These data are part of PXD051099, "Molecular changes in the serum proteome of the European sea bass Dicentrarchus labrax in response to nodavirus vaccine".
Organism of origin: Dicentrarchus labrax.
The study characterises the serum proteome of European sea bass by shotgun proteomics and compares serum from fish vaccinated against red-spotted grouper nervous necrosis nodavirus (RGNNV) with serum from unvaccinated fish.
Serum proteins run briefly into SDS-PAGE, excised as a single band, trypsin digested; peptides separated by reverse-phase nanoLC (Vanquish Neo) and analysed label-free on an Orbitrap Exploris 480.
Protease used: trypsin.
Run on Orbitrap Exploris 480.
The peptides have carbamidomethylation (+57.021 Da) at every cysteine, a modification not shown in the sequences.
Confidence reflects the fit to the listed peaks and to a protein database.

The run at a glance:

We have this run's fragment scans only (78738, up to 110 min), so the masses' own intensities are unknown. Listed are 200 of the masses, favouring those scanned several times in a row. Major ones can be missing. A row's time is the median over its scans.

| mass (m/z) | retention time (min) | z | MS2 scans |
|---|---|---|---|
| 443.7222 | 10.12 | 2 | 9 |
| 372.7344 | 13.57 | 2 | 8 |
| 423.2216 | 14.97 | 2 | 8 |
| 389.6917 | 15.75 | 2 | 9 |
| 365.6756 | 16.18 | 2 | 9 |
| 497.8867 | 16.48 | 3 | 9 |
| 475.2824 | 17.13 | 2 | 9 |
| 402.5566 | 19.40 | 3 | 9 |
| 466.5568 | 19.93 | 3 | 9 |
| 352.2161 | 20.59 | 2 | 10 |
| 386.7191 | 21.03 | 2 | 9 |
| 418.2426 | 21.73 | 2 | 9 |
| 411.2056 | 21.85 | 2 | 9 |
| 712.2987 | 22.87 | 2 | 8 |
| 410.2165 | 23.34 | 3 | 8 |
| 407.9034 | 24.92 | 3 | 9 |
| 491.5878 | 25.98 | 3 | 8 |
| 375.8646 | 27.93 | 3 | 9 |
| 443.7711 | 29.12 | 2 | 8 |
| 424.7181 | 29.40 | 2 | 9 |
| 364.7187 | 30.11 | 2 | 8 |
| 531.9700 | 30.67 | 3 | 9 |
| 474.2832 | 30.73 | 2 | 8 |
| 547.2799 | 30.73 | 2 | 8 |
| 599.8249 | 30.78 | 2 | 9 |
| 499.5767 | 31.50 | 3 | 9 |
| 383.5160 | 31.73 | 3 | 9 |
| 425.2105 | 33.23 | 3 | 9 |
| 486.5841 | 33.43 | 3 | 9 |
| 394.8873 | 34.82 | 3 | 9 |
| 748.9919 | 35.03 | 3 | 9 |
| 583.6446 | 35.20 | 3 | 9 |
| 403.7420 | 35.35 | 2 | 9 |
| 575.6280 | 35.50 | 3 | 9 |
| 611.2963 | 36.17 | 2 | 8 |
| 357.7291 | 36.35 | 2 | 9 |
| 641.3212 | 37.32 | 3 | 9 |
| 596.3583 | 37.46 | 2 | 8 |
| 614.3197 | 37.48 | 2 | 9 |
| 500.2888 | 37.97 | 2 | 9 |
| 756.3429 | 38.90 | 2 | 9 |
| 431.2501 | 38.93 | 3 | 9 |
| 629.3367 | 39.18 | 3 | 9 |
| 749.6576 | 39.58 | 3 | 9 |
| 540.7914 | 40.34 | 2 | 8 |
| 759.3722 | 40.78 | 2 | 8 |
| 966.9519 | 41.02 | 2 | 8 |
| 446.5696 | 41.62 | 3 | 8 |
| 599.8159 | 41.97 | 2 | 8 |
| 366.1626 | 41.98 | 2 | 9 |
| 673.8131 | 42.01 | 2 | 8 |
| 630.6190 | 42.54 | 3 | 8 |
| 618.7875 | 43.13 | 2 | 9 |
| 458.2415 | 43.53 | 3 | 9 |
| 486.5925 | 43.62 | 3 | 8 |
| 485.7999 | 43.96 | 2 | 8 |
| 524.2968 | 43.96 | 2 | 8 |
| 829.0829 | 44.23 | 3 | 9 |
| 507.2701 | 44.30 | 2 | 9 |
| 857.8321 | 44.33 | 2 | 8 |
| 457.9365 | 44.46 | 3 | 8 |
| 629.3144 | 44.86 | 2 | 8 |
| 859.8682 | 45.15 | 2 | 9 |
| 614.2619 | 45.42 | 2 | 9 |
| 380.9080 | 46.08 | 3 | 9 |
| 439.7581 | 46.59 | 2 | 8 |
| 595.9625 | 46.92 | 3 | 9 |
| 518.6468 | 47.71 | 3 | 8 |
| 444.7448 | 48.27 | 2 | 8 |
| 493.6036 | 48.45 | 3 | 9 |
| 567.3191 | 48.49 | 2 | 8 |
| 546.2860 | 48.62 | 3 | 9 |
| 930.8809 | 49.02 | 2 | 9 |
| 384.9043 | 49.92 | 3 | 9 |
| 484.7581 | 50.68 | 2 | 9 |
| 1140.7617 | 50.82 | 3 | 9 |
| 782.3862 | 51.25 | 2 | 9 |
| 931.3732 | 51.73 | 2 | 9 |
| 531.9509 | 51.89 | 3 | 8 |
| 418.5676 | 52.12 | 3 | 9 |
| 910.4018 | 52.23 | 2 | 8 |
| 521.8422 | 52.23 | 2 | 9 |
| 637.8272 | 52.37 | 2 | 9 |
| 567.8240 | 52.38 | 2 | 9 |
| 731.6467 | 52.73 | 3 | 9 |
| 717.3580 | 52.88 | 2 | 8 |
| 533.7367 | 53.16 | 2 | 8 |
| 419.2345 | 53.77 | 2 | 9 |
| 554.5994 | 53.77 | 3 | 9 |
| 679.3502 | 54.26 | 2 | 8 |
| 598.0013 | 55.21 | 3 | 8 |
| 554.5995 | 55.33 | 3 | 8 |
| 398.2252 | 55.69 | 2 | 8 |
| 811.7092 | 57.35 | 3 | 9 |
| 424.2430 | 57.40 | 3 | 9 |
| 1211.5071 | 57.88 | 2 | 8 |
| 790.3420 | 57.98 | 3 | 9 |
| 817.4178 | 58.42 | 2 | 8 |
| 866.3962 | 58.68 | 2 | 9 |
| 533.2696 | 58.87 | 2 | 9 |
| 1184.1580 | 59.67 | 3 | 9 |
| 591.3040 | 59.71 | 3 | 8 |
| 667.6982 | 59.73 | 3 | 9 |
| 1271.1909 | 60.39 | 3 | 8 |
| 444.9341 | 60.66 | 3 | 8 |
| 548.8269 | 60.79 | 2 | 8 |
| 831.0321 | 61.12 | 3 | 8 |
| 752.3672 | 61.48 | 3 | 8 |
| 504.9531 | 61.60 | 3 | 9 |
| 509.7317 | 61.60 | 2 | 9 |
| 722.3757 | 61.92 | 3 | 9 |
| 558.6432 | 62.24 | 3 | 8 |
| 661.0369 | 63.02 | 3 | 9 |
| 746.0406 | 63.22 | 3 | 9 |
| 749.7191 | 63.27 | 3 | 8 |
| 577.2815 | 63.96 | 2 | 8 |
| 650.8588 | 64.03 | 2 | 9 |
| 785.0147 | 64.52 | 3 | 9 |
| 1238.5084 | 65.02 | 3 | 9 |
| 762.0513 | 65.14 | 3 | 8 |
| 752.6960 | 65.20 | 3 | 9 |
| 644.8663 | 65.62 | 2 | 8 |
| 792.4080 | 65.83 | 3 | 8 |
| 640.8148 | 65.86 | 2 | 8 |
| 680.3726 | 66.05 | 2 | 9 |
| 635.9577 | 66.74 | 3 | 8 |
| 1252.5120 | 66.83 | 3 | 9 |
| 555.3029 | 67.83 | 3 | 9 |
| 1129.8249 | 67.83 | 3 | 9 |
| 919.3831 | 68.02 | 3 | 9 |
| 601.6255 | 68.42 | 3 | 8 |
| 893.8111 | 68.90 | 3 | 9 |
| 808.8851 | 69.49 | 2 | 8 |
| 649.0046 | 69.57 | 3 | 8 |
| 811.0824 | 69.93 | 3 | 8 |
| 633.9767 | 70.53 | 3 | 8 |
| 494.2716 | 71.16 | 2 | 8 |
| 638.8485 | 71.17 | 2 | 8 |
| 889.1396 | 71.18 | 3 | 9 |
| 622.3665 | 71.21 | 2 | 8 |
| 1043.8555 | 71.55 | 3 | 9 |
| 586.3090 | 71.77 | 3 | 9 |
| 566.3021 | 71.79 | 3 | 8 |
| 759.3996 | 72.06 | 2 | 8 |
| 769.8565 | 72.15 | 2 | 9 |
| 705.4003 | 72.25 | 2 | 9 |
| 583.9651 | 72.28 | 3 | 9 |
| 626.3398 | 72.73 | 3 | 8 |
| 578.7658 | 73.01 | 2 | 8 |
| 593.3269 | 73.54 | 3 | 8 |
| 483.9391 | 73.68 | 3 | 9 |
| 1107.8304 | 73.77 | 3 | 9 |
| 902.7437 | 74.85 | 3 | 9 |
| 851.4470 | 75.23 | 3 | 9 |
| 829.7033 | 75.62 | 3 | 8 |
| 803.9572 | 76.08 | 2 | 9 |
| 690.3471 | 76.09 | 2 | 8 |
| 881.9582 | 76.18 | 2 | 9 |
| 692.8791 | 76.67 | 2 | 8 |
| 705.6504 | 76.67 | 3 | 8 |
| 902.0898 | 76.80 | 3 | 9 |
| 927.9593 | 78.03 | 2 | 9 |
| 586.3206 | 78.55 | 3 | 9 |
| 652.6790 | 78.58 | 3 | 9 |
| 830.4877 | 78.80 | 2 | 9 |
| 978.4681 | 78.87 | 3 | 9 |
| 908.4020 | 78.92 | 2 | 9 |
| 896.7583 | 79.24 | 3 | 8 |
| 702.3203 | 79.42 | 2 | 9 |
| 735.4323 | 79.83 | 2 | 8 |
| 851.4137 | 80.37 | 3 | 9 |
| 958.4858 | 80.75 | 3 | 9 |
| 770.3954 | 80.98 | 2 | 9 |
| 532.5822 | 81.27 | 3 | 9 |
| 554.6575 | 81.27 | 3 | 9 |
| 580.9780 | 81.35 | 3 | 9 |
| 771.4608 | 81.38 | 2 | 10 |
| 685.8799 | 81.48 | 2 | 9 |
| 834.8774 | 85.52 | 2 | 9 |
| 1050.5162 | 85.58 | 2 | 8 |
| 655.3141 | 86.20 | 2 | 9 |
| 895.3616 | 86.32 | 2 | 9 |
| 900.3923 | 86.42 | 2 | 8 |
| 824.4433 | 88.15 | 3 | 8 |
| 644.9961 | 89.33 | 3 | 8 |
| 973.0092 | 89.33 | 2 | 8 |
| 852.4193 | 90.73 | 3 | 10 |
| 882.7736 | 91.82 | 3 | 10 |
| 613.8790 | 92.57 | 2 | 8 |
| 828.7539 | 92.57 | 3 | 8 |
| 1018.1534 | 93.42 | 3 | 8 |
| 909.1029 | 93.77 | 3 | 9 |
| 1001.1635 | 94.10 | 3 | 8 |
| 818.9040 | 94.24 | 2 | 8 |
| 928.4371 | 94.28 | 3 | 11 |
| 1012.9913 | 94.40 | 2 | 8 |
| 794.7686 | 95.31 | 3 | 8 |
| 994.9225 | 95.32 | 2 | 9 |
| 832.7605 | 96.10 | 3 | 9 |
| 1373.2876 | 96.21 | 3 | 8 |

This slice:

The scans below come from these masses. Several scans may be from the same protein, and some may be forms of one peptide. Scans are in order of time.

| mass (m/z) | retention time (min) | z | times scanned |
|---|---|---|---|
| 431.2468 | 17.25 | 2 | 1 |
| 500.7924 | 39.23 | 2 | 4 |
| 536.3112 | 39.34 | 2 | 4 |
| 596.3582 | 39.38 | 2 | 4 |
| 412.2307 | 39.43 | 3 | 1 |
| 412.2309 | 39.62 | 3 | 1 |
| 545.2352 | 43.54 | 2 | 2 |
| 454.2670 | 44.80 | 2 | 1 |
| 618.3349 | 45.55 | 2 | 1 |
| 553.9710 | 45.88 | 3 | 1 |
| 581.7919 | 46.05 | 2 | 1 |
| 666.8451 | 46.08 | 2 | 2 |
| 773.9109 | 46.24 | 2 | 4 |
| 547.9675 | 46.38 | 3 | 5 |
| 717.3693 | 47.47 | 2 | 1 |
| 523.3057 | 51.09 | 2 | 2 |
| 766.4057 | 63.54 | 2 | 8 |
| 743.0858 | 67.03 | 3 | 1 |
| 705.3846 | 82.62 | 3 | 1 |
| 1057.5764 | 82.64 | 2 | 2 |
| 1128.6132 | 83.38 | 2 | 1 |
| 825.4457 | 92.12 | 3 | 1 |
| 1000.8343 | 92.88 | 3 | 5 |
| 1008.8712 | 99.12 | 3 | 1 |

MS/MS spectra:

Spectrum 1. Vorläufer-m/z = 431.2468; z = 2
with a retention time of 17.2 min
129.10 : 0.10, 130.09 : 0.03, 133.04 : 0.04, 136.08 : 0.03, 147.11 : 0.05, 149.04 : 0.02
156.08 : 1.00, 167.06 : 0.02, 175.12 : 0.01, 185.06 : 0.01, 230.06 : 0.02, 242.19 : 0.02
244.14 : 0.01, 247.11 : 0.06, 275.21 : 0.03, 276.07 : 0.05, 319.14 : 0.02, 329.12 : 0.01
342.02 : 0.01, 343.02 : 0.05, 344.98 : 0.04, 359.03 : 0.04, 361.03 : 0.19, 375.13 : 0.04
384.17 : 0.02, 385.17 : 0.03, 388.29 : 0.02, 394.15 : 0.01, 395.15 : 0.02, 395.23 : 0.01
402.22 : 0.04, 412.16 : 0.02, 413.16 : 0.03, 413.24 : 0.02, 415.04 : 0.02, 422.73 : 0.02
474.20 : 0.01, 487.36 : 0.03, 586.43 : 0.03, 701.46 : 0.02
Call: CDVVLKK (0.99)
Protein: Cystatin fetuin-A-type domain-containing protein (A0A8C4HHJ3)
What each peak is: 129.10 -> y1-H2O, 130.09 -> y1-NH3, 133.04 -> a1, 147.11 -> y1, 275.21 -> y2, 276.07 -> b2, 375.13 -> b3, 388.29 -> y3, 422.73 -> p-NH3^2+, 474.20 -> b4, 487.36 -> y4, 586.43 -> y5, 701.46 -> y6

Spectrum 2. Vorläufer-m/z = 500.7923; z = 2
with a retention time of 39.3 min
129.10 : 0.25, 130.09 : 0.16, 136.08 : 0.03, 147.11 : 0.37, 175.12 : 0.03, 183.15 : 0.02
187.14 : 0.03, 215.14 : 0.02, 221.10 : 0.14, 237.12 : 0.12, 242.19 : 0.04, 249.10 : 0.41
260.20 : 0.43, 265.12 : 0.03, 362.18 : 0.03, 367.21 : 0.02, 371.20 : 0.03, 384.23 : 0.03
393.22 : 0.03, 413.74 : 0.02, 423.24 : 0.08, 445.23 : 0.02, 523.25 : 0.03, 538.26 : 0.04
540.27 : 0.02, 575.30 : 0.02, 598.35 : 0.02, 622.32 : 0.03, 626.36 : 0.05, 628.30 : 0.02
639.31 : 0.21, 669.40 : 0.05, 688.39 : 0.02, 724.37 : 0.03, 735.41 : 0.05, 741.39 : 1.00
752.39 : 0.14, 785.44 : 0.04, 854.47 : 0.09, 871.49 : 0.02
Call: LNRIEDIK (0.95)
Protein: Cystatin fetuin-A-type domain-containing protein (A0A8C4HHJ3)
What each peak is: 129.10 -> y1-H2O, 130.09 -> y1-NH3, 147.11 -> y1, 242.19 -> y2-H2O, 260.20 -> y2, 367.21 -> b3-NH3, 371.20 -> b6^2+, 384.23 -> b3, 626.36 -> b5, 724.37 -> b6-NH3, 741.39 -> b6, 854.47 -> b7

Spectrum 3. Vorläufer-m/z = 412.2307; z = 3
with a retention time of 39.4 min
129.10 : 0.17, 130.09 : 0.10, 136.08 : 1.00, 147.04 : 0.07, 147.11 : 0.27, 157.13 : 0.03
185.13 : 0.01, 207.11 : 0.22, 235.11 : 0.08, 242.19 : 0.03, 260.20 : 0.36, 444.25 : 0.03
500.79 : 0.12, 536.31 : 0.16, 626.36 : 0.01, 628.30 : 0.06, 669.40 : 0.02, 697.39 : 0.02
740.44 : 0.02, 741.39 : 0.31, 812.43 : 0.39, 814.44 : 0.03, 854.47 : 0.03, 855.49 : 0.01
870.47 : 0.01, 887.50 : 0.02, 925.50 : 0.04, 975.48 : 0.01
Relative to scan 2, this peptide measures about 234.10 Da heavier. Shared peaks include that scan's y1 and y2. Moved by the same mass: that scan's b6 to 975.48 (b8 here).
Call: YALNRIEDIK (0.99)
Protein: Cystatin fetuin-A-type domain-containing protein (A0A8C4HHJ3)
What each peak is: 129.10 -> y1-H2O, 130.09 -> y1-NH3, 136.08 -> imm. Y, 147.11 -> y1, 157.13 -> internal-AL-CO, 185.13 -> internal-AL, 207.11 -> a2, 235.11 -> b2, 242.19 -> y2-H2O, 260.20 -> y2, 444.25 -> y7^2+, 500.79 -> y8^2+, 536.31 -> y9^2+, 870.47 -> y7-NH3, 887.50 -> y7, 975.48 -> b8

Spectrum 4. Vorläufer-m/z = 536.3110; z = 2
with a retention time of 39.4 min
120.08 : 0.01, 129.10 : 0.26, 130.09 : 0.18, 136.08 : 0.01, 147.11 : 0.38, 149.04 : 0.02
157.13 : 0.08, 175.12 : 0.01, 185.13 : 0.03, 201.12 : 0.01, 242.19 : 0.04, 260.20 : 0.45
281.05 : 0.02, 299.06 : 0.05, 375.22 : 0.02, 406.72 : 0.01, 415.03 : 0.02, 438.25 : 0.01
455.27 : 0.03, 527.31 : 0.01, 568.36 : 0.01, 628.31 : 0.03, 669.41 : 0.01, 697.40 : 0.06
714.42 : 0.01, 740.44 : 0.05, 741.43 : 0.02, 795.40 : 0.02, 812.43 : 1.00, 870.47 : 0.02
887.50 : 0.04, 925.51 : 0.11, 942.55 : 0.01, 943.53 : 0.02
Relative to scan 2, this peptide measures about 71.04 Da heavier. The peaks in common include that scan's y1 and y2. Moved by the same mass, divided by the ion's charge: scan 2's b3 to 455.27 (b4 here), b5 to 697.40 (b6 here), b6 to 812.43 (b7 here), b6^2+ to 406.72 (b7^2+ here), b7 to 925.51 (b8 here).
Call: ALNRIEDIK (0.99)
Protein: Cystatin fetuin-A-type domain-containing protein (A0A8C4HHJ3)
What each peak is: 129.10 -> y1-H2O, 130.09 -> y1-NH3, 147.11 -> y1, 157.13 -> a2, 185.13 -> b2, 242.19 -> y2-H2O, 260.20 -> y2, 375.22 -> y3, 406.72 -> b7^2+, 455.27 -> b4, 527.31 -> p-H2O^2+, 568.36 -> b5, 669.41 -> a6, 697.40 -> b6, 795.40 -> b7-NH3, 812.43 -> b7, 870.47 -> y7-NH3, 887.50 -> y7, 925.51 -> b8

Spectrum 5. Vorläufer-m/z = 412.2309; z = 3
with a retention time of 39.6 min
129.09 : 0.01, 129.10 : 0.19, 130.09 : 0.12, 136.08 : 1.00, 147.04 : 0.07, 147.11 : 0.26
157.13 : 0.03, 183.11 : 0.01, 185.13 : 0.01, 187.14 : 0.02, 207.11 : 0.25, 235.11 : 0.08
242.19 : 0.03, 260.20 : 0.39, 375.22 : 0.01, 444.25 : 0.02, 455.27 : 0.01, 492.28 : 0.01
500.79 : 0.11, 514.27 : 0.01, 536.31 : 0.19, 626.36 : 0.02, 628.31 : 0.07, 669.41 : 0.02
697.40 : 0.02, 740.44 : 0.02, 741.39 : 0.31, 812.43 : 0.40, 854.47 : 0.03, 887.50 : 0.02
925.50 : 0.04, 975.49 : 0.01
Same precursor as scan 3 and at about the same time. Recurring here: scan 3's b2, b8, y1, y2, y7, y7^2+, y8^2+ and y9^2+.
Call: YALNRIEDIK (0.99)
Protein: Cystatin fetuin-A-type domain-containing protein (A0A8C4HHJ3)
What each peak is: 129.10 -> y1-H2O, 130.09 -> y1-NH3, 136.08 -> imm. Y, 147.11 -> y1, 157.13 -> internal-AL-CO, 185.13 -> internal-AL, 207.11 -> a2, 235.11 -> b2, 242.19 -> y2-H2O, 260.20 -> y2, 375.22 -> y3, 444.25 -> y7^2+, 455.27 -> internal-ALNR, 492.28 -> y8-NH3^2+, 500.79 -> y8^2+, 536.31 -> y9^2+, 887.50 -> y7, 975.49 -> b8

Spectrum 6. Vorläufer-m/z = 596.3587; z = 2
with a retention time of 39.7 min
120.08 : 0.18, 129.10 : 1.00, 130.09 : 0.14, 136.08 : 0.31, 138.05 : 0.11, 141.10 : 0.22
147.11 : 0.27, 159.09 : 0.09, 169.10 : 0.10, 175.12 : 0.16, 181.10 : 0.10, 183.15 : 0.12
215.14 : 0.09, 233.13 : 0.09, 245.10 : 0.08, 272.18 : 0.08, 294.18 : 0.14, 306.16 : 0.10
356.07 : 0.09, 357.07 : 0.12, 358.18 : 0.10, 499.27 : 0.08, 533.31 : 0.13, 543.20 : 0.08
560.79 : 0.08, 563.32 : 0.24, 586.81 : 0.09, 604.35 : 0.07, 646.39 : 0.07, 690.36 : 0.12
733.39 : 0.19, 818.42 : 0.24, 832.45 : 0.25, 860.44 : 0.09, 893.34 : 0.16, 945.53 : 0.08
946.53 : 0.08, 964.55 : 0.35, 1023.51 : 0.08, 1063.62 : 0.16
Call: KVGGALTVTAFK (0.90)
Protein: Cystatin fetuin-A-type domain-containing protein (A0A8C4HHJ3)
What each peak is: 120.08 -> imm. F, 129.10 -> y1-H2O, 130.09 -> y1-NH3, 147.11 -> y1, 294.18 -> y2, 946.53 -> y10-H2O, 964.55 -> y10, 1063.62 -> y11

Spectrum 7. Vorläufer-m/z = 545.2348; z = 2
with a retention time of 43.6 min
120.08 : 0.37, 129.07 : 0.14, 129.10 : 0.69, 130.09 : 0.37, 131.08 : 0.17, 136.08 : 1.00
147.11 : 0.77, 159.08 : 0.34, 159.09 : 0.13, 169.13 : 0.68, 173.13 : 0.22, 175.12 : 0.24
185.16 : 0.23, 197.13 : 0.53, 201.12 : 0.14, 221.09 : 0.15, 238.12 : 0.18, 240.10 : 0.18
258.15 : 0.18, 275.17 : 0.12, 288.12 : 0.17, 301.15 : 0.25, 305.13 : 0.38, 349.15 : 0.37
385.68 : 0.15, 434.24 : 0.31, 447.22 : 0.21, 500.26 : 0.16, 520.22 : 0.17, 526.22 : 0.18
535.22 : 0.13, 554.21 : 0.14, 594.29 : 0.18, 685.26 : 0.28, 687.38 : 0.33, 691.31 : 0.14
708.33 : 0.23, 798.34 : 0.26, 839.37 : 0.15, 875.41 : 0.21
Call: no confident match

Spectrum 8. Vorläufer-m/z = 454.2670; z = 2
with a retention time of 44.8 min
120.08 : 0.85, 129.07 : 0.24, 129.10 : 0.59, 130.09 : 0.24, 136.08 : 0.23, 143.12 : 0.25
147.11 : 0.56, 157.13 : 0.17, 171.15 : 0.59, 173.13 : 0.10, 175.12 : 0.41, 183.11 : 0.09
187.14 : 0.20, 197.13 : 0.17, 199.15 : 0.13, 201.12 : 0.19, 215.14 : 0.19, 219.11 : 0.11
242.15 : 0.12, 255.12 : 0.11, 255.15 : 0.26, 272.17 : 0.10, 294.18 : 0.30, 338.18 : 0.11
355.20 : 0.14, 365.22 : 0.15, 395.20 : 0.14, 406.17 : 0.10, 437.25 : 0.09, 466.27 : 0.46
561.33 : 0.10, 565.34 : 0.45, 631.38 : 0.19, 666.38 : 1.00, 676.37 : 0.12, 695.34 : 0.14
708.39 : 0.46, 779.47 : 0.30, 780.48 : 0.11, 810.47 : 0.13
Call: GALTVTAFK (0.99)
Protein: Cystatin fetuin-A-type domain-containing protein (A0A8C4HHJ3)
What each peak is: 120.08 -> imm. F, 129.07 -> b2, 129.10 -> y1-H2O, 130.09 -> y1-NH3, 147.11 -> y1, 173.13 -> internal-TV-CO, 183.11 -> internal-TV-H2O, 187.14 -> internal-LT-CO, 197.13 -> internal-LT-H2O, 201.12 -> internal-TV, 215.14 -> internal-LT, 219.11 -> internal-AF, 242.15 -> b3, 294.18 -> y2, 365.22 -> y3, 466.27 -> y4, 565.34 -> y5, 666.38 -> y6, 779.47 -> y7

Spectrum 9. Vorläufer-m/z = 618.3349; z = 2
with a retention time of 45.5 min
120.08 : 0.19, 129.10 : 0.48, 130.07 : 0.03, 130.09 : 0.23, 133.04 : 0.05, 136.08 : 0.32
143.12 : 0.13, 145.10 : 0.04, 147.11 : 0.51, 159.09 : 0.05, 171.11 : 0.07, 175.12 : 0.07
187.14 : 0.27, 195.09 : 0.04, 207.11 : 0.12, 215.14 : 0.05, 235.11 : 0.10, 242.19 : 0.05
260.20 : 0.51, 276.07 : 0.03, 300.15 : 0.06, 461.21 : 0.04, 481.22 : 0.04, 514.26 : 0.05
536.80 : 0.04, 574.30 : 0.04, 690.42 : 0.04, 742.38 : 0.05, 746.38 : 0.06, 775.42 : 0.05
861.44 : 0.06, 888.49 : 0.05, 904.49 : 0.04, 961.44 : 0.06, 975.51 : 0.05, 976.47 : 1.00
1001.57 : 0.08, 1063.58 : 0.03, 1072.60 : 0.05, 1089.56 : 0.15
Against scan 5, the neutral mass is about 0.98 Da heavier. The peaks in common include that scan's b2, y1 and y2. Moved by the same mass, divided by the ion's charge: that scan's b8 to 976.47, y9^2+ to 536.80.
Call: YALN(+0.98)RIEDIK (0.90)
Protein: Cystatin fetuin-A-type domain-containing protein (A0A8C4HHJ3)
What each peak is: 129.10 -> y1-H2O, 130.09 -> y1-NH3, 136.08 -> imm. Y, 147.11 -> y1, 207.11 -> a2, 235.11 -> b2, 242.19 -> y2-H2O, 260.20 -> y2, 300.15 -> internal-ALN(+0.98), 536.80 -> y9^2+, 861.44 -> b7, 976.47 -> b8, 1001.57 -> y8, 1072.60 -> y9, 1089.56 -> b9

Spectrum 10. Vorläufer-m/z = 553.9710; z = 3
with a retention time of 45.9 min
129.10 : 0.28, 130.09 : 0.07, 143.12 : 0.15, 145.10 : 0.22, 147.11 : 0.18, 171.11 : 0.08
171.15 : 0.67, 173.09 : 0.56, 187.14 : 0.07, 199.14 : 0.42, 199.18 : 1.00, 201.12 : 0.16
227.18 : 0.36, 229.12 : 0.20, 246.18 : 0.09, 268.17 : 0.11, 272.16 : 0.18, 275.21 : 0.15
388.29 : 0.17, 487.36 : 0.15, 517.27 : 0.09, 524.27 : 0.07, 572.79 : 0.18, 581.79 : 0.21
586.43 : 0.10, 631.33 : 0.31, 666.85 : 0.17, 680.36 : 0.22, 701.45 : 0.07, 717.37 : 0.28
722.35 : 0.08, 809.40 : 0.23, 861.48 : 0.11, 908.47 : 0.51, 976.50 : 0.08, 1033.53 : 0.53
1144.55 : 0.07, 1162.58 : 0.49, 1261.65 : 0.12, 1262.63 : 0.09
Relative to scan 1, the neutral mass is about 798.41 Da heavier. Shared peaks include that scan's y1, y2, y3, y4, y5 and y6.
Call: ILTAVEGDCDVVLKK (0.99)
Protein: Cystatin fetuin-A-type domain-containing protein (A0A8C4HHJ3)
What each peak is: 129.10 -> y1-H2O, 130.09 -> y1-NH3, 143.12 -> internal-AV-CO, 145.10 -> internal-TA-CO, 147.11 -> y1, 171.11 -> internal-AV, 173.09 -> internal-TA, 199.18 -> a2, 201.12 -> internal-VE-CO, 227.18 -> b2, 229.12 -> internal-VE, 272.16 -> internal-TAV, 275.21 -> y2, 388.29 -> y3, 487.36 -> y4, 517.27 -> y9^2+, 572.79 -> y10-H2O^2+, 581.79 -> y10^2+, 586.43 -> y5, 631.33 -> y11^2+, 666.85 -> y12^2+, 701.45 -> y6, 717.37 -> y13^2+, 861.48 -> y7, 1033.53 -> y9, 1162.58 -> y10, 1261.65 -> y11
Probably co-isolated: VVVEGVYDVK (2+, m/z 553.81): 199.14 -> b2, 246.18 -> y2, 524.27 -> y4, 680.36 -> y6, 809.40 -> y7, 908.47 -> y8

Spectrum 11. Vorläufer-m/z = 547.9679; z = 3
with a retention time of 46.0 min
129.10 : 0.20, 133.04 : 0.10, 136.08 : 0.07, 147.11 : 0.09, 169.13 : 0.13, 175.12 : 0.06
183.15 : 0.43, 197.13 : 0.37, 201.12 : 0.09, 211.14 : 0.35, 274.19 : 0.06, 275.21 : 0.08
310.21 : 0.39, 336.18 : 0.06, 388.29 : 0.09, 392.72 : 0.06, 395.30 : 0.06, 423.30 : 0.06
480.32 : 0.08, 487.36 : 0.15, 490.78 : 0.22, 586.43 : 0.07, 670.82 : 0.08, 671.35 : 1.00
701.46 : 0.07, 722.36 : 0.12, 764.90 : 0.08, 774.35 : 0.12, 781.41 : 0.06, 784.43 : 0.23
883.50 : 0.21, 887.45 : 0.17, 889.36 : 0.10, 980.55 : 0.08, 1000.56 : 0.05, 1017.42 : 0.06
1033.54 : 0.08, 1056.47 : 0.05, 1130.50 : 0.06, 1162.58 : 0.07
Compared with scan 10, this peptide measures about 18.01 Da lighter. Recurring here: scan 10's y1, y2, y3, y4, y5, y6, y9 and y10.
Call: ILT(-18.01)AVEGDCDVVLKK (0.70)
Protein: Cystatin fetuin-A-type domain-containing protein (A0A8C4HHJ3), if the peptide is right
What each peak is: 129.10 -> y1-H2O, 133.04 -> imm. C(cam), 147.11 -> y1, 275.21 -> y2, 310.21 -> b3, 388.29 -> y3, 480.32 -> b5, 487.36 -> y4, 586.43 -> y5, 701.46 -> y6, 764.90 -> y14^2+, 781.41 -> b8, 1033.54 -> y9, 1056.47 -> b10, 1162.58 -> y10

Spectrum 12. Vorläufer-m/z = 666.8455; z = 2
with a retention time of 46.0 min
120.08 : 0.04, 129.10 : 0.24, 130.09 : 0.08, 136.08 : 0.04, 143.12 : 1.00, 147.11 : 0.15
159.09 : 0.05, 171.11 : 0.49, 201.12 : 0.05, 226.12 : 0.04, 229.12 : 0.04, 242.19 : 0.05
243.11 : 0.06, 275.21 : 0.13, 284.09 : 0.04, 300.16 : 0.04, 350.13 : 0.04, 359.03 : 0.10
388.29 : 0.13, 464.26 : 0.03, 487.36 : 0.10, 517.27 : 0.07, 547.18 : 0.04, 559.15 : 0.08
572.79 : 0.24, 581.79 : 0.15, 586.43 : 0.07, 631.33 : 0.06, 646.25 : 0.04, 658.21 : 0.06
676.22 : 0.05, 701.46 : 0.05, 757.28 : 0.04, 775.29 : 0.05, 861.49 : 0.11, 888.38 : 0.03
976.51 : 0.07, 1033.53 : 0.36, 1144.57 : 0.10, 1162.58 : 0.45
Against scan 10, this peptide measures about 327.21 Da lighter. The peaks in common include scan 10's y5, y6, y7, y9, y9^2+, y10, y10^2+ and y11^2+.
Call: AVEGDCDVVLKK (0.99)
Protein: Cystatin fetuin-A-type domain-containing protein (A0A8C4HHJ3)
What each peak is: 129.10 -> y1-H2O, 130.09 -> y1-NH3, 143.12 -> a2, 147.11 -> y1, 171.11 -> b2, 201.12 -> internal-VE-CO, 229.12 -> internal-VE, 242.19 -> internal-LK, 275.21 -> y2, 300.16 -> b3, 388.29 -> y3, 487.36 -> y4, 517.27 -> y9^2+, 572.79 -> y10-H2O^2+, 581.79 -> y10^2+, 586.43 -> y5, 631.33 -> y11^2+, 701.46 -> y6, 861.49 -> y7, 976.51 -> y8, 1033.53 -> y9, 1144.57 -> y10-H2O, 1162.58 -> y10

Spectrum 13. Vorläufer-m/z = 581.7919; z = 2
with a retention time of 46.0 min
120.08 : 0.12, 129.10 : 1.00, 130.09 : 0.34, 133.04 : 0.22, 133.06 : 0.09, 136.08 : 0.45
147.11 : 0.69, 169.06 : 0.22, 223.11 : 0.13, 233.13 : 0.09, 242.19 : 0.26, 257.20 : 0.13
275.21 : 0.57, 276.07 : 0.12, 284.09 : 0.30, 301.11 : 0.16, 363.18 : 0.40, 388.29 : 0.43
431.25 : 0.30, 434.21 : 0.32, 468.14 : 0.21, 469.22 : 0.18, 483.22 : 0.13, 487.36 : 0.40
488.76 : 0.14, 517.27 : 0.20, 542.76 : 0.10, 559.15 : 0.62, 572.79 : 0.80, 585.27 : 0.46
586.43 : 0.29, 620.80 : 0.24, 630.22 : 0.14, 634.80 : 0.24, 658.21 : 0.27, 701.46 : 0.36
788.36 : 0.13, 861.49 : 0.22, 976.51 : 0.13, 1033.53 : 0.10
Relative to scan 12, the neutral mass is about 170.11 Da lighter. The peaks in common include scan 12's y3, y4, y5, y6, y7, y8, y9 and y9^2+.
Call: EGDCDVVLKK (0.99)
Protein: Cystatin fetuin-A-type domain-containing protein (A0A8C4HHJ3)
What each peak is: 129.10 -> y1-H2O, 130.09 -> y1-NH3, 133.04 -> imm. C(cam), 147.11 -> y1, 169.06 -> b2-H2O, 242.19 -> internal-LK, 257.20 -> y2-H2O, 275.21 -> y2, 276.07 -> internal-DC, 284.09 -> b3-H2O, 388.29 -> y3, 431.25 -> y7^2+, 487.36 -> y4, 488.76 -> y8^2+, 517.27 -> y9^2+, 559.15 -> b5-H2O, 572.79 -> p-H2O^2+, 586.43 -> y5, 658.21 -> b6-H2O, 701.46 -> y6, 861.49 -> y7, 976.51 -> y8, 1033.53 -> y9

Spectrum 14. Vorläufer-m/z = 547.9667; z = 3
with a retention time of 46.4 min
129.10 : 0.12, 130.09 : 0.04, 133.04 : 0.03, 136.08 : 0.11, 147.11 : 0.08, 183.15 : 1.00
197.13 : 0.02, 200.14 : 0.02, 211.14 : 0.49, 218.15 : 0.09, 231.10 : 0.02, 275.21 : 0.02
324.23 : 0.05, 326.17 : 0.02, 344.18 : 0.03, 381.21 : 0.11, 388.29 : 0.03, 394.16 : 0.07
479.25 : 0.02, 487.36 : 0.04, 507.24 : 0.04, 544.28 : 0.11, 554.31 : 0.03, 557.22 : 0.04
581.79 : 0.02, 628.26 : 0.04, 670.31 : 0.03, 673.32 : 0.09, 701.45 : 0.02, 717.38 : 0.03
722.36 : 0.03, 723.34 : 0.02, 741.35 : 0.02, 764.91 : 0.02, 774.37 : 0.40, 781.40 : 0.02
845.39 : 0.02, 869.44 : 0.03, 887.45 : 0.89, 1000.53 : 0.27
Call: ILT(-18.01)AVEGDCDVVLKK (0.30)
Protein: Cystatin fetuin-A-type domain-containing protein (A0A8C4HHJ3), if the peptide is right
What each peak is: 129.10 -> y1-H2O, 130.09 -> y1-NH3, 133.04 -> imm. C(cam), 147.11 -> y1, 275.21 -> y2, 388.29 -> y3, 487.36 -> y4, 581.79 -> y10^2+, 701.45 -> y6, 764.91 -> y14^2+, 781.40 -> b8

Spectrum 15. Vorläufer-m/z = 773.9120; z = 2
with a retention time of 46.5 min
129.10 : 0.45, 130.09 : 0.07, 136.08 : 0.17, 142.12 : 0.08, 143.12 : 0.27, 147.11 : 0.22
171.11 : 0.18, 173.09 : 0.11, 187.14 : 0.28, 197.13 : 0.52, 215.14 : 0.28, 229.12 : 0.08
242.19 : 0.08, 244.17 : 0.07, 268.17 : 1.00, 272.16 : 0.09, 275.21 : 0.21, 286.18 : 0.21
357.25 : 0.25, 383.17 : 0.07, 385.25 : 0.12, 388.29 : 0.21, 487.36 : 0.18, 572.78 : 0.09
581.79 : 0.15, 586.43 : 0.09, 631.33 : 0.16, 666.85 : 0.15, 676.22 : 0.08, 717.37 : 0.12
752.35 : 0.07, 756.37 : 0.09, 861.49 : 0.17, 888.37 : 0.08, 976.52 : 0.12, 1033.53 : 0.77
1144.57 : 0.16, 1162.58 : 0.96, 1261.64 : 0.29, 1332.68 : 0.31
Compared with scan 10, this peptide measures about 113.08 Da lighter. The peaks in common include scan 10's y7, y9, y10, y10^2+, y11, y11^2+, y12^2+ and y13^2+.
Call: LTAVEGDCDVVLKK (0.99)
Protein: Cystatin fetuin-A-type domain-containing protein (A0A8C4HHJ3)
What each peak is: 129.10 -> y1-H2O, 130.09 -> y1-NH3, 143.12 -> internal-AV-CO, 147.11 -> y1, 171.11 -> internal-AV, 173.09 -> internal-TA, 187.14 -> a2, 197.13 -> b2-H2O, 215.14 -> b2, 229.12 -> internal-VE, 242.19 -> internal-LK, 268.17 -> b3-H2O, 272.16 -> internal-TAV, 275.21 -> y2, 286.18 -> b3, 357.25 -> a4, 385.25 -> b4, 388.29 -> y3, 487.36 -> y4, 572.78 -> y10-H2O^2+, 581.79 -> y10^2+, 586.43 -> y5, 631.33 -> y11^2+, 666.85 -> y12^2+, 717.37 -> y13^2+, 861.49 -> y7, 976.52 -> y8, 1033.53 -> y9, 1144.57 -> y10-H2O, 1162.58 -> y10, 1261.64 -> y11, 1332.68 -> y12

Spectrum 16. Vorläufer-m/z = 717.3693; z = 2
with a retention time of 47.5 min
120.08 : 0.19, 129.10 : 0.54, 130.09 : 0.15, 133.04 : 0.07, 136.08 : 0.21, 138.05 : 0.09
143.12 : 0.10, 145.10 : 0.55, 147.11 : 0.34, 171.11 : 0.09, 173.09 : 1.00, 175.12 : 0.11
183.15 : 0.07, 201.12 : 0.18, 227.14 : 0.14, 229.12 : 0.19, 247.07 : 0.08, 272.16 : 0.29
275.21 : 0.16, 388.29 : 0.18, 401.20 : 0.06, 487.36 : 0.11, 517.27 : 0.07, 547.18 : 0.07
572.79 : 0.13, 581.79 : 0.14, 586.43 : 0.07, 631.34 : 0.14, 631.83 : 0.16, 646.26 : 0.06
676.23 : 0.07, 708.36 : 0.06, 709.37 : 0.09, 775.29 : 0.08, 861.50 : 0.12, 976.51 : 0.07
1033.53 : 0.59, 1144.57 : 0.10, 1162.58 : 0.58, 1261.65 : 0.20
Against scan 12, this peptide measures about 101.05 Da heavier. The peaks in common include scan 12's y3, y4, y5, y8, y9, y9^2+, y10 and y10^2+. Moved by the same mass: scan 12's b2 to 272.16 (b3 here), b3 to 401.20 (b4 here).
Call: TAVEGDCDVVLKK (0.99)
Protein: Cystatin fetuin-A-type domain-containing protein (A0A8C4HHJ3)
What each peak is: 129.10 -> y1-H2O, 130.09 -> y1-NH3, 133.04 -> imm. C(cam), 143.12 -> internal-AV-CO, 145.10 -> a2, 147.11 -> y1, 171.11 -> internal-AV, 173.09 -> b2, 201.12 -> internal-VE-CO, 229.12 -> internal-VE, 272.16 -> b3, 275.21 -> y2, 388.29 -> y3, 401.20 -> b4, 487.36 -> y4, 517.27 -> y9^2+, 572.79 -> y10-H2O^2+, 581.79 -> y10^2+, 586.43 -> y5, 708.36 -> p-H2O^2+, 976.51 -> y8, 1033.53 -> y9, 1144.57 -> y10-H2O, 1162.58 -> y10, 1261.65 -> y11

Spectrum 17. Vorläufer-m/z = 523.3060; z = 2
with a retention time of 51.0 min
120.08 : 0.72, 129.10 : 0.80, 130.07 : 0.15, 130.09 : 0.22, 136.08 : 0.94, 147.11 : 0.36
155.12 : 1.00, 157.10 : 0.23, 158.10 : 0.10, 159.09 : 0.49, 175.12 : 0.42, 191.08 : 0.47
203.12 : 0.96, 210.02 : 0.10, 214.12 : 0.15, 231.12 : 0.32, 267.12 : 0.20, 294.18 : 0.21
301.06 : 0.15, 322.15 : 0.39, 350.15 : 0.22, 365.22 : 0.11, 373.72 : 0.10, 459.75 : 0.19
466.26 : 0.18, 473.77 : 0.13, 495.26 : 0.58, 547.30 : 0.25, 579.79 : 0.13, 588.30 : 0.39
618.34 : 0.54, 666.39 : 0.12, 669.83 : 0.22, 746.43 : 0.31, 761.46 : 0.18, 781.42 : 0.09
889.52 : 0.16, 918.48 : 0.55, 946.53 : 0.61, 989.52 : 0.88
Relative to scan 8, this peptide measures about 138.08 Da heavier. The peaks in common include that scan's y1, y2, y3 and y4.
Call: VGGALT(-18.01)VTAFK (0.80)
Protein: Cystatin fetuin-A-type domain-containing protein (A0A8C4HHJ3), if the peptide is right
What each peak is: 120.08 -> imm. F, 129.10 -> a2, 130.09 -> y1-NH3, 147.11 -> y1, 157.10 -> b2, 214.12 -> b3, 294.18 -> y2, 365.22 -> y3, 466.26 -> y4, 473.77 -> y10^2+, 761.46 -> y7, 889.52 -> y9, 946.53 -> y10

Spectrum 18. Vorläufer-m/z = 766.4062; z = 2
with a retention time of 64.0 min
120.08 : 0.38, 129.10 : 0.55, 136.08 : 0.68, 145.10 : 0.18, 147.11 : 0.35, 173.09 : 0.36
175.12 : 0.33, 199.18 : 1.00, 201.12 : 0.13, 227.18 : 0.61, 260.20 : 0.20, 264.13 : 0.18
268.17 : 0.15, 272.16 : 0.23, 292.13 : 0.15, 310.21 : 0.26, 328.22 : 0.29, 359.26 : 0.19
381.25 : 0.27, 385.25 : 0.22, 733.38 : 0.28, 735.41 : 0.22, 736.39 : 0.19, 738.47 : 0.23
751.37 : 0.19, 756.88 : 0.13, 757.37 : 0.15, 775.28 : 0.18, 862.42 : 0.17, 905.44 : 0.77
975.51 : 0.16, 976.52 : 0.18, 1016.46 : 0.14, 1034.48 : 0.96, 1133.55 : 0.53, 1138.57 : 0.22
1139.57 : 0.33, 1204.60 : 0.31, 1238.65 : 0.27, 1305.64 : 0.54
Relative to scan 10, this peptide measures about 128.09 Da lighter. Shared peaks include that scan's b2 and y1. Shifted by that mass: scan 10's y3 to 260.20 (y2 here), y4 to 359.26 (y3 here), y9 to 905.44 (y8 here), y10 to 1034.48 (y9 here), y11 to 1133.55 (y10 here).
Call: ILTAVEGDCDVVLK (0.99)
Protein: Cystatin fetuin-A-type domain-containing protein (A0A8C4HHJ3)
What each peak is: 129.10 -> y1-H2O, 145.10 -> internal-TA-CO, 147.11 -> y1, 173.09 -> internal-TA, 199.18 -> a2, 227.18 -> b2, 260.20 -> y2, 272.16 -> internal-TAV, 310.21 -> b3-H2O, 328.22 -> b3, 359.26 -> y3, 381.25 -> b4-H2O, 385.25 -> internal-LTAV, 905.44 -> y8, 1016.46 -> y9-H2O, 1034.48 -> y9, 1133.55 -> y10, 1204.60 -> y11, 1305.64 -> y12

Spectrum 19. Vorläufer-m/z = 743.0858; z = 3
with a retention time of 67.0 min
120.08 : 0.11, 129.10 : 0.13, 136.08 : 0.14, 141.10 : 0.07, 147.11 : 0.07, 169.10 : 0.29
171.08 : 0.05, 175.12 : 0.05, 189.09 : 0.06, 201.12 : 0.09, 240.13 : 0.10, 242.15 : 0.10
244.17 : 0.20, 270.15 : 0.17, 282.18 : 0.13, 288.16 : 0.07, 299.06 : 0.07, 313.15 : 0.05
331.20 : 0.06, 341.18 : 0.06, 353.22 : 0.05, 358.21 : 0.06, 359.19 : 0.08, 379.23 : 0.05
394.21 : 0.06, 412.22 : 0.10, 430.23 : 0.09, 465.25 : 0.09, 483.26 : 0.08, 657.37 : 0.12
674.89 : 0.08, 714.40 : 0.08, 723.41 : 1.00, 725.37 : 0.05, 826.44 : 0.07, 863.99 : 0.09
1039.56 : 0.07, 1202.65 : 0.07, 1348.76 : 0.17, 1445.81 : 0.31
Call: STVAAAPALPPLVNVHTGSLSPK (0.99)
Protein: Cystatin fetuin-A-type domain-containing protein (A0A8C4HHJ3)
What each peak is: 129.10 -> y1-H2O, 141.10 -> internal-AP-CO, 147.11 -> y1, 169.10 -> internal-AP, 171.08 -> b2-H2O, 189.09 -> b2, 201.12 -> internal-TV, 240.13 -> internal-AAP, 242.15 -> internal-VAA, 244.17 -> y2, 270.15 -> b3-H2O, 282.18 -> internal-PAL, 288.16 -> b3, 341.18 -> b4-H2O, 353.22 -> internal-APAL, 359.19 -> b4, 379.23 -> internal-PALP, 412.22 -> b5-H2O, 430.23 -> b5, 483.26 -> b6-H2O, 674.89 -> y13^2+, 714.40 -> y14-H2O^2+, 723.41 -> y14^2+, 826.44 -> y8, 863.99 -> y17^2+, 1039.56 -> y10, 1348.76 -> y13, 1445.81 -> y14

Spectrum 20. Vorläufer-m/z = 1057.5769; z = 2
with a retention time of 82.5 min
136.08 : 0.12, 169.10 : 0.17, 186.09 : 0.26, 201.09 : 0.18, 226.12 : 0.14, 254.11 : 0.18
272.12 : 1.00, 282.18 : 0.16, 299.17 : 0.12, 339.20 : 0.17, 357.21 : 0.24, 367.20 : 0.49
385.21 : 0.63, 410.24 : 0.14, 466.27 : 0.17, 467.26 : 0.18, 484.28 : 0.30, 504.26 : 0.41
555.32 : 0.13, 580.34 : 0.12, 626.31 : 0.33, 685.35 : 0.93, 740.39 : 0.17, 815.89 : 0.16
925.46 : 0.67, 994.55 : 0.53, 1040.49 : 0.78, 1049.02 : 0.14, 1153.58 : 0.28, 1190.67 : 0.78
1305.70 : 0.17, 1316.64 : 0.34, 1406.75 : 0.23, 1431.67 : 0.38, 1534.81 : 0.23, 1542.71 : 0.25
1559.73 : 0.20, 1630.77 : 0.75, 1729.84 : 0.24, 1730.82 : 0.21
Call: ANIPAIQTDPVPLVPVCPGR (0.90)
Protein: Cystatin fetuin-A-type domain-containing protein (A0A8C4HHJ3)
What each peak is: 186.09 -> b2, 282.18 -> internal-IPA, 299.17 -> b3, 410.24 -> internal-PAIQ, 467.26 -> b5, 580.34 -> b6, 626.31 -> internal-PAIQTD, 685.35 -> y6, 994.55 -> y9, 1190.67 -> y11, 1305.70 -> y12, 1406.75 -> y13, 1534.81 -> y14

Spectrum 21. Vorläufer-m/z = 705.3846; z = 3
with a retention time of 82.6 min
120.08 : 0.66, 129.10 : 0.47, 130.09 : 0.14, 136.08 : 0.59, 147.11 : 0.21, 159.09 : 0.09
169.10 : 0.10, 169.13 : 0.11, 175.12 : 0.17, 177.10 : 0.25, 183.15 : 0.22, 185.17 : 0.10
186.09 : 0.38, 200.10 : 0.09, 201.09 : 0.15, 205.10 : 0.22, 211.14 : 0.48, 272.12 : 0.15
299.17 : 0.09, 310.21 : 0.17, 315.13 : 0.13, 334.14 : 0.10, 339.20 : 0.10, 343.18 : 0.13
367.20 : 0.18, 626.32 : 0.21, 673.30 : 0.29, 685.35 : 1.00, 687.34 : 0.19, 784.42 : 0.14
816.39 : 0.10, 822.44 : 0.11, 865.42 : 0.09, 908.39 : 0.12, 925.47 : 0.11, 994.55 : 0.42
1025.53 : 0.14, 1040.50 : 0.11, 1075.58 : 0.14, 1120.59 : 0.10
The same neutral mass as scan 20, at another charge and at about the same time. Recurring here: that scan's b2, b3, y6 and y9.
Call: ANIPAIQTDPVPLVPVCPGR (0.90)
Protein: Cystatin fetuin-A-type domain-containing protein (A0A8C4HHJ3)
What each peak is: 175.12 -> y1, 186.09 -> b2, 299.17 -> b3, 310.21 -> internal-VPL, 343.18 -> y6^2+, 626.32 -> internal-PAIQTD, 685.35 -> y6, 784.42 -> y7, 994.55 -> y9

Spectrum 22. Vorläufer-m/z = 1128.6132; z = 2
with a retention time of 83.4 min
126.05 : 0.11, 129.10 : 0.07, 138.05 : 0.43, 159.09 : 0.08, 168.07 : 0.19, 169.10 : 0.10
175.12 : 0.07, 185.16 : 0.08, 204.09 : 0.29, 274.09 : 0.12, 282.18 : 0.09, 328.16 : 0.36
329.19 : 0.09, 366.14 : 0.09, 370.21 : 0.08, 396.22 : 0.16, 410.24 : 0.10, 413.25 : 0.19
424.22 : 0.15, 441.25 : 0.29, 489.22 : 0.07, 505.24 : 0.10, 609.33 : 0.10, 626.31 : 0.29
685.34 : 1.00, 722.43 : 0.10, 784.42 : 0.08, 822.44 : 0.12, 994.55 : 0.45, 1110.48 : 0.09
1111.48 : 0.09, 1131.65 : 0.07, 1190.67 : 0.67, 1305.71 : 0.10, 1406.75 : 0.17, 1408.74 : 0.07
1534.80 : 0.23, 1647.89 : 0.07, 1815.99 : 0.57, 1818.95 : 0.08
Against scan 20, this peptide measures about 142.07 Da heavier. Recurring here: scan 20's y6, y9, y11, y12, y13 and y14. Shifted by that mass: scan 20's b2 to 328.16 (b4 here), b3 to 441.25 (b5 here), b5 to 609.33 (b7 here), b6 to 722.43 (b8 here).
Call: AAANIPAIQTDPVPLVPVCPGR (0.99)
Protein: Cystatin fetuin-A-type domain-containing protein (A0A8C4HHJ3)
What each peak is: 169.10 -> internal-PA, 175.12 -> y1, 282.18 -> internal-IPA, 328.16 -> b4, 329.19 -> y3, 370.21 -> internal-AANI, 396.22 -> internal-ANIP, 410.24 -> internal-PAIQ, 413.25 -> a5, 424.22 -> b5-NH3, 441.25 -> b5, 489.22 -> y4, 609.33 -> b7, 626.31 -> internal-PAIQTD, 685.34 -> y6, 722.43 -> b8, 784.42 -> y7, 994.55 -> y9, 1190.67 -> y11, 1305.71 -> y12, 1406.75 -> y13, 1534.80 -> y14, 1647.89 -> y15, 1815.99 -> y17

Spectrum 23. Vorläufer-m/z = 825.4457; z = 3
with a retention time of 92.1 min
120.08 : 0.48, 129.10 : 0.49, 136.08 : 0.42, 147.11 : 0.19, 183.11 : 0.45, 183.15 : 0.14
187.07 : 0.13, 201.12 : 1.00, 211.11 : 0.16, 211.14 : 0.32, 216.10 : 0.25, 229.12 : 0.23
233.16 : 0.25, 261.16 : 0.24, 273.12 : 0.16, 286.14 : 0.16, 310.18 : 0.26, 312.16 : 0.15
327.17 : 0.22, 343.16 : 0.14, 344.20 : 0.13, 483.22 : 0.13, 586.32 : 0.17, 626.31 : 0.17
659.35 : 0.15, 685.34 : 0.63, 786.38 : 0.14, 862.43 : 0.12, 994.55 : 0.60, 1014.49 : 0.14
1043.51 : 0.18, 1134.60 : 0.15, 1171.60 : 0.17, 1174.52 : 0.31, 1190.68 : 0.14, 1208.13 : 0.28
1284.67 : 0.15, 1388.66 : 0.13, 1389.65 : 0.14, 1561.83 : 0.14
Relative to scan 22, the neutral mass is about 218.10 Da heavier. Shared peaks include that scan's y6, y9 and y11. Shifted by that mass: scan 22's b5 to 659.35 (b7 here).
Call: AFAAANIPAIQTDPVPLVPVCPGR (0.60)
Protein: Cystatin fetuin-A-type domain-containing protein (A0A8C4HHJ3), if the peptide is right
What each peak is: 120.08 -> imm. F, 286.14 -> y5-NH3^2+, 312.16 -> internal-DPV, 626.31 -> internal-PAIQTD, 659.35 -> b7, 685.34 -> y6, 994.55 -> y9, 1190.68 -> y11, 1284.67 -> b13

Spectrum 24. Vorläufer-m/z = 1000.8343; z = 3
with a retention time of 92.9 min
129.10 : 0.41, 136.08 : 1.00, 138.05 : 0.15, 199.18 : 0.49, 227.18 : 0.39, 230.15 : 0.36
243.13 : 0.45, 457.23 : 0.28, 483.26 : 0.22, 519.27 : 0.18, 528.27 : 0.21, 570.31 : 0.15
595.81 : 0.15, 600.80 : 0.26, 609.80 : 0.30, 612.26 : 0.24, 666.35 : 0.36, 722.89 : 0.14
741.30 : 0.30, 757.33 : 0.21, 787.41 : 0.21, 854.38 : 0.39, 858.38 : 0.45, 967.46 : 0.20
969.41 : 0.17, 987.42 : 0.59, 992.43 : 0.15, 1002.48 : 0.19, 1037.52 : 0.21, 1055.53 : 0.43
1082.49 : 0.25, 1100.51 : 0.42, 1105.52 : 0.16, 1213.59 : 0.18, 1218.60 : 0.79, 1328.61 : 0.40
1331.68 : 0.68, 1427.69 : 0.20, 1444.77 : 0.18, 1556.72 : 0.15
Call: IITKPDGDNTYILEVDLLETNCHVLD (0.99)
Protein: Cystatin fetuin-A-type domain-containing protein (A0A8C4HHJ3)
What each peak is: 136.08 -> imm. Y, 199.18 -> a2, 227.18 -> b2, 230.15 -> internal-TK, 243.13 -> internal-LE, 457.23 -> internal-LEVD, 483.26 -> y4, 519.27 -> b10-H2O^2+, 528.27 -> b10^2+, 600.80 -> b11-H2O^2+, 609.80 -> b11^2+, 666.35 -> b12^2+, 722.89 -> b13^2+, 757.33 -> y6, 787.41 -> b14^2+, 858.38 -> y7, 969.41 -> y8-H2O, 987.42 -> y8, 1037.52 -> b10-H2O, 1055.53 -> b10, 1082.49 -> y9-H2O, 1100.51 -> y9, 1213.59 -> y10, 1218.60 -> b11, 1328.61 -> y11, 1331.68 -> b12, 1427.69 -> y12, 1444.77 -> b13, 1556.72 -> y13

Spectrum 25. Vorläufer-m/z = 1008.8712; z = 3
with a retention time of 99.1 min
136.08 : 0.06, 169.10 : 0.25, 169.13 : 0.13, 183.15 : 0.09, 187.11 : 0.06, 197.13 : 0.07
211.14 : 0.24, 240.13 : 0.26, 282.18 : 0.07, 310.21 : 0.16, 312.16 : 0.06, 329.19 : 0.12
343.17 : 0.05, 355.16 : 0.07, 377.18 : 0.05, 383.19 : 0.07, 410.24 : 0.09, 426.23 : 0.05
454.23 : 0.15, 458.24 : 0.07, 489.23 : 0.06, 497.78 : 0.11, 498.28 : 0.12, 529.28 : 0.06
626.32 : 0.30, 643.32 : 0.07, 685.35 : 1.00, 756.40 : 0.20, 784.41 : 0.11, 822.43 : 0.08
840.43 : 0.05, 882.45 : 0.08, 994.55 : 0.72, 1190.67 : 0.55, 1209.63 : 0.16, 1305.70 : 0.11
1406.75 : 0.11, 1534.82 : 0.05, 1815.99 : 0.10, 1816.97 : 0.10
Relative to scan 22, the neutral mass is about 768.38 Da heavier. Shared peaks include that scan's y6, y7, y9, y11, y12, y13, y14 and y17. Shifted by that mass: scan 22's b5 to 1209.63 (b13 here).
Call: DVPAAPAFAAANIPAIQTDPVPLVPVCPGR (0.90)
Protein: Cystatin fetuin-A-type domain-containing protein (A0A8C4HHJ3)
What each peak is: 169.10 -> internal-PA, 169.13 -> internal-VP-CO, 183.15 -> internal-IP-CO, 187.11 -> a2, 197.13 -> internal-VP, 211.14 -> internal-IP, 240.13 -> internal-PAA, 282.18 -> internal-IPA, 310.21 -> internal-VPL, 312.16 -> b3, 329.19 -> y3, 343.17 -> y6^2+, 383.19 -> b4, 410.24 -> internal-PAIQ, 426.23 -> a5, 454.23 -> b5, 458.24 -> internal-PAFAA, 489.23 -> y4, 497.78 -> y9^2+, 529.28 -> internal-PAFAAA, 626.32 -> internal-PAIQTD, 685.35 -> y6, 784.41 -> y7, 840.43 -> b9, 994.55 -> y9, 1190.67 -> y11, 1209.63 -> b13, 1305.70 -> y12, 1406.75 -> y13, 1534.82 -> y14, 1815.99 -> y17

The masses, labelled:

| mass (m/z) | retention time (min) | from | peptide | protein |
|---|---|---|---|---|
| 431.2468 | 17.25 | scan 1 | CDVVLKK | Cystatin fetuin-A-type domain-containing protein (A0A8C4HHJ3) |
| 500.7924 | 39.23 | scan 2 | LNRIEDIK | Cystatin fetuin-A-type domain-containing protein (A0A8C4HHJ3) |
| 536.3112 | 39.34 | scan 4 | ALNRIEDIK | Cystatin fetuin-A-type domain-containing protein (A0A8C4HHJ3) |
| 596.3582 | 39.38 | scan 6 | KVGGALTVTAFK | Cystatin fetuin-A-type domain-containing protein (A0A8C4HHJ3) |
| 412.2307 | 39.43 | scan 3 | YALNRIEDIK | Cystatin fetuin-A-type domain-containing protein (A0A8C4HHJ3) |
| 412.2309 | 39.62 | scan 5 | YALNRIEDIK | Cystatin fetuin-A-type domain-containing protein (A0A8C4HHJ3) |
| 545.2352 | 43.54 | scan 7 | not assigned | - |
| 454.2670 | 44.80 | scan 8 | GALTVTAFK | Cystatin fetuin-A-type domain-containing protein (A0A8C4HHJ3) |
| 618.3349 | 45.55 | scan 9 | YALN(+0.98)RIEDIK | Cystatin fetuin-A-type domain-containing protein (A0A8C4HHJ3) |
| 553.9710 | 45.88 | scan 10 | ILTAVEGDCDVVLKK | Cystatin fetuin-A-type domain-containing protein (A0A8C4HHJ3) |
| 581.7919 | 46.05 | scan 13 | EGDCDVVLKK | Cystatin fetuin-A-type domain-containing protein (A0A8C4HHJ3) |
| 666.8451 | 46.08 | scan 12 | AVEGDCDVVLKK | Cystatin fetuin-A-type domain-containing protein (A0A8C4HHJ3) |
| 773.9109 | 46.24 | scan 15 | LTAVEGDCDVVLKK | Cystatin fetuin-A-type domain-containing protein (A0A8C4HHJ3) |
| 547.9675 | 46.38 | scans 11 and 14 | ILT(-18.01)AVEGDCDVVLKK (uncertain) | Cystatin fetuin-A-type domain-containing protein (A0A8C4HHJ3), if the peptide is right |
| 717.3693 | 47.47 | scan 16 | TAVEGDCDVVLKK | Cystatin fetuin-A-type domain-containing protein (A0A8C4HHJ3) |
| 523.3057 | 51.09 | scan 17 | VGGALT(-18.01)VTAFK (uncertain) | Cystatin fetuin-A-type domain-containing protein (A0A8C4HHJ3), if the peptide is right |
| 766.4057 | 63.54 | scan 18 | ILTAVEGDCDVVLK | Cystatin fetuin-A-type domain-containing protein (A0A8C4HHJ3) |
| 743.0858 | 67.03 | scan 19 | STVAAAPALPPLVNVHTGSLSPK | Cystatin fetuin-A-type domain-containing protein (A0A8C4HHJ3) |
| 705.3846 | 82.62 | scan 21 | ANIPAIQTDPVPLVPVCPGR | Cystatin fetuin-A-type domain-containing protein (A0A8C4HHJ3) |
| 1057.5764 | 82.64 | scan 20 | ANIPAIQTDPVPLVPVCPGR | Cystatin fetuin-A-type domain-containing protein (A0A8C4HHJ3) |
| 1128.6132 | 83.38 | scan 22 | AAANIPAIQTDPVPLVPVCPGR | Cystatin fetuin-A-type domain-containing protein (A0A8C4HHJ3) |
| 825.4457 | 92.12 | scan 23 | AFAAANIPAIQTDPVPLVPVCPGR (uncertain) | Cystatin fetuin-A-type domain-containing protein (A0A8C4HHJ3), if the peptide is right |
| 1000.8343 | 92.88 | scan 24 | IITKPDGDNTYILEVDLLETNCHVLD | Cystatin fetuin-A-type domain-containing protein (A0A8C4HHJ3) |
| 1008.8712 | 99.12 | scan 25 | DVPAAPAFAAANIPAIQTDPVPLVPVCPGR | Cystatin fetuin-A-type domain-containing protein (A0A8C4HHJ3) |

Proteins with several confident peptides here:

- Scans 1, 2, 3, 4, 5, 6, 8, 9, 10, 12, 13, 15, 16, 18, 19, 20, 21, 22, 24 and 25: 17 peptides of Cystatin fetuin-A-type domain-containing protein (A0A8C4HHJ3). These scans cover residues 46-81, 94-119, 191-213 and 317-346 of its 350 residues. Scans 11, 14, 17 and 23 may belong here too.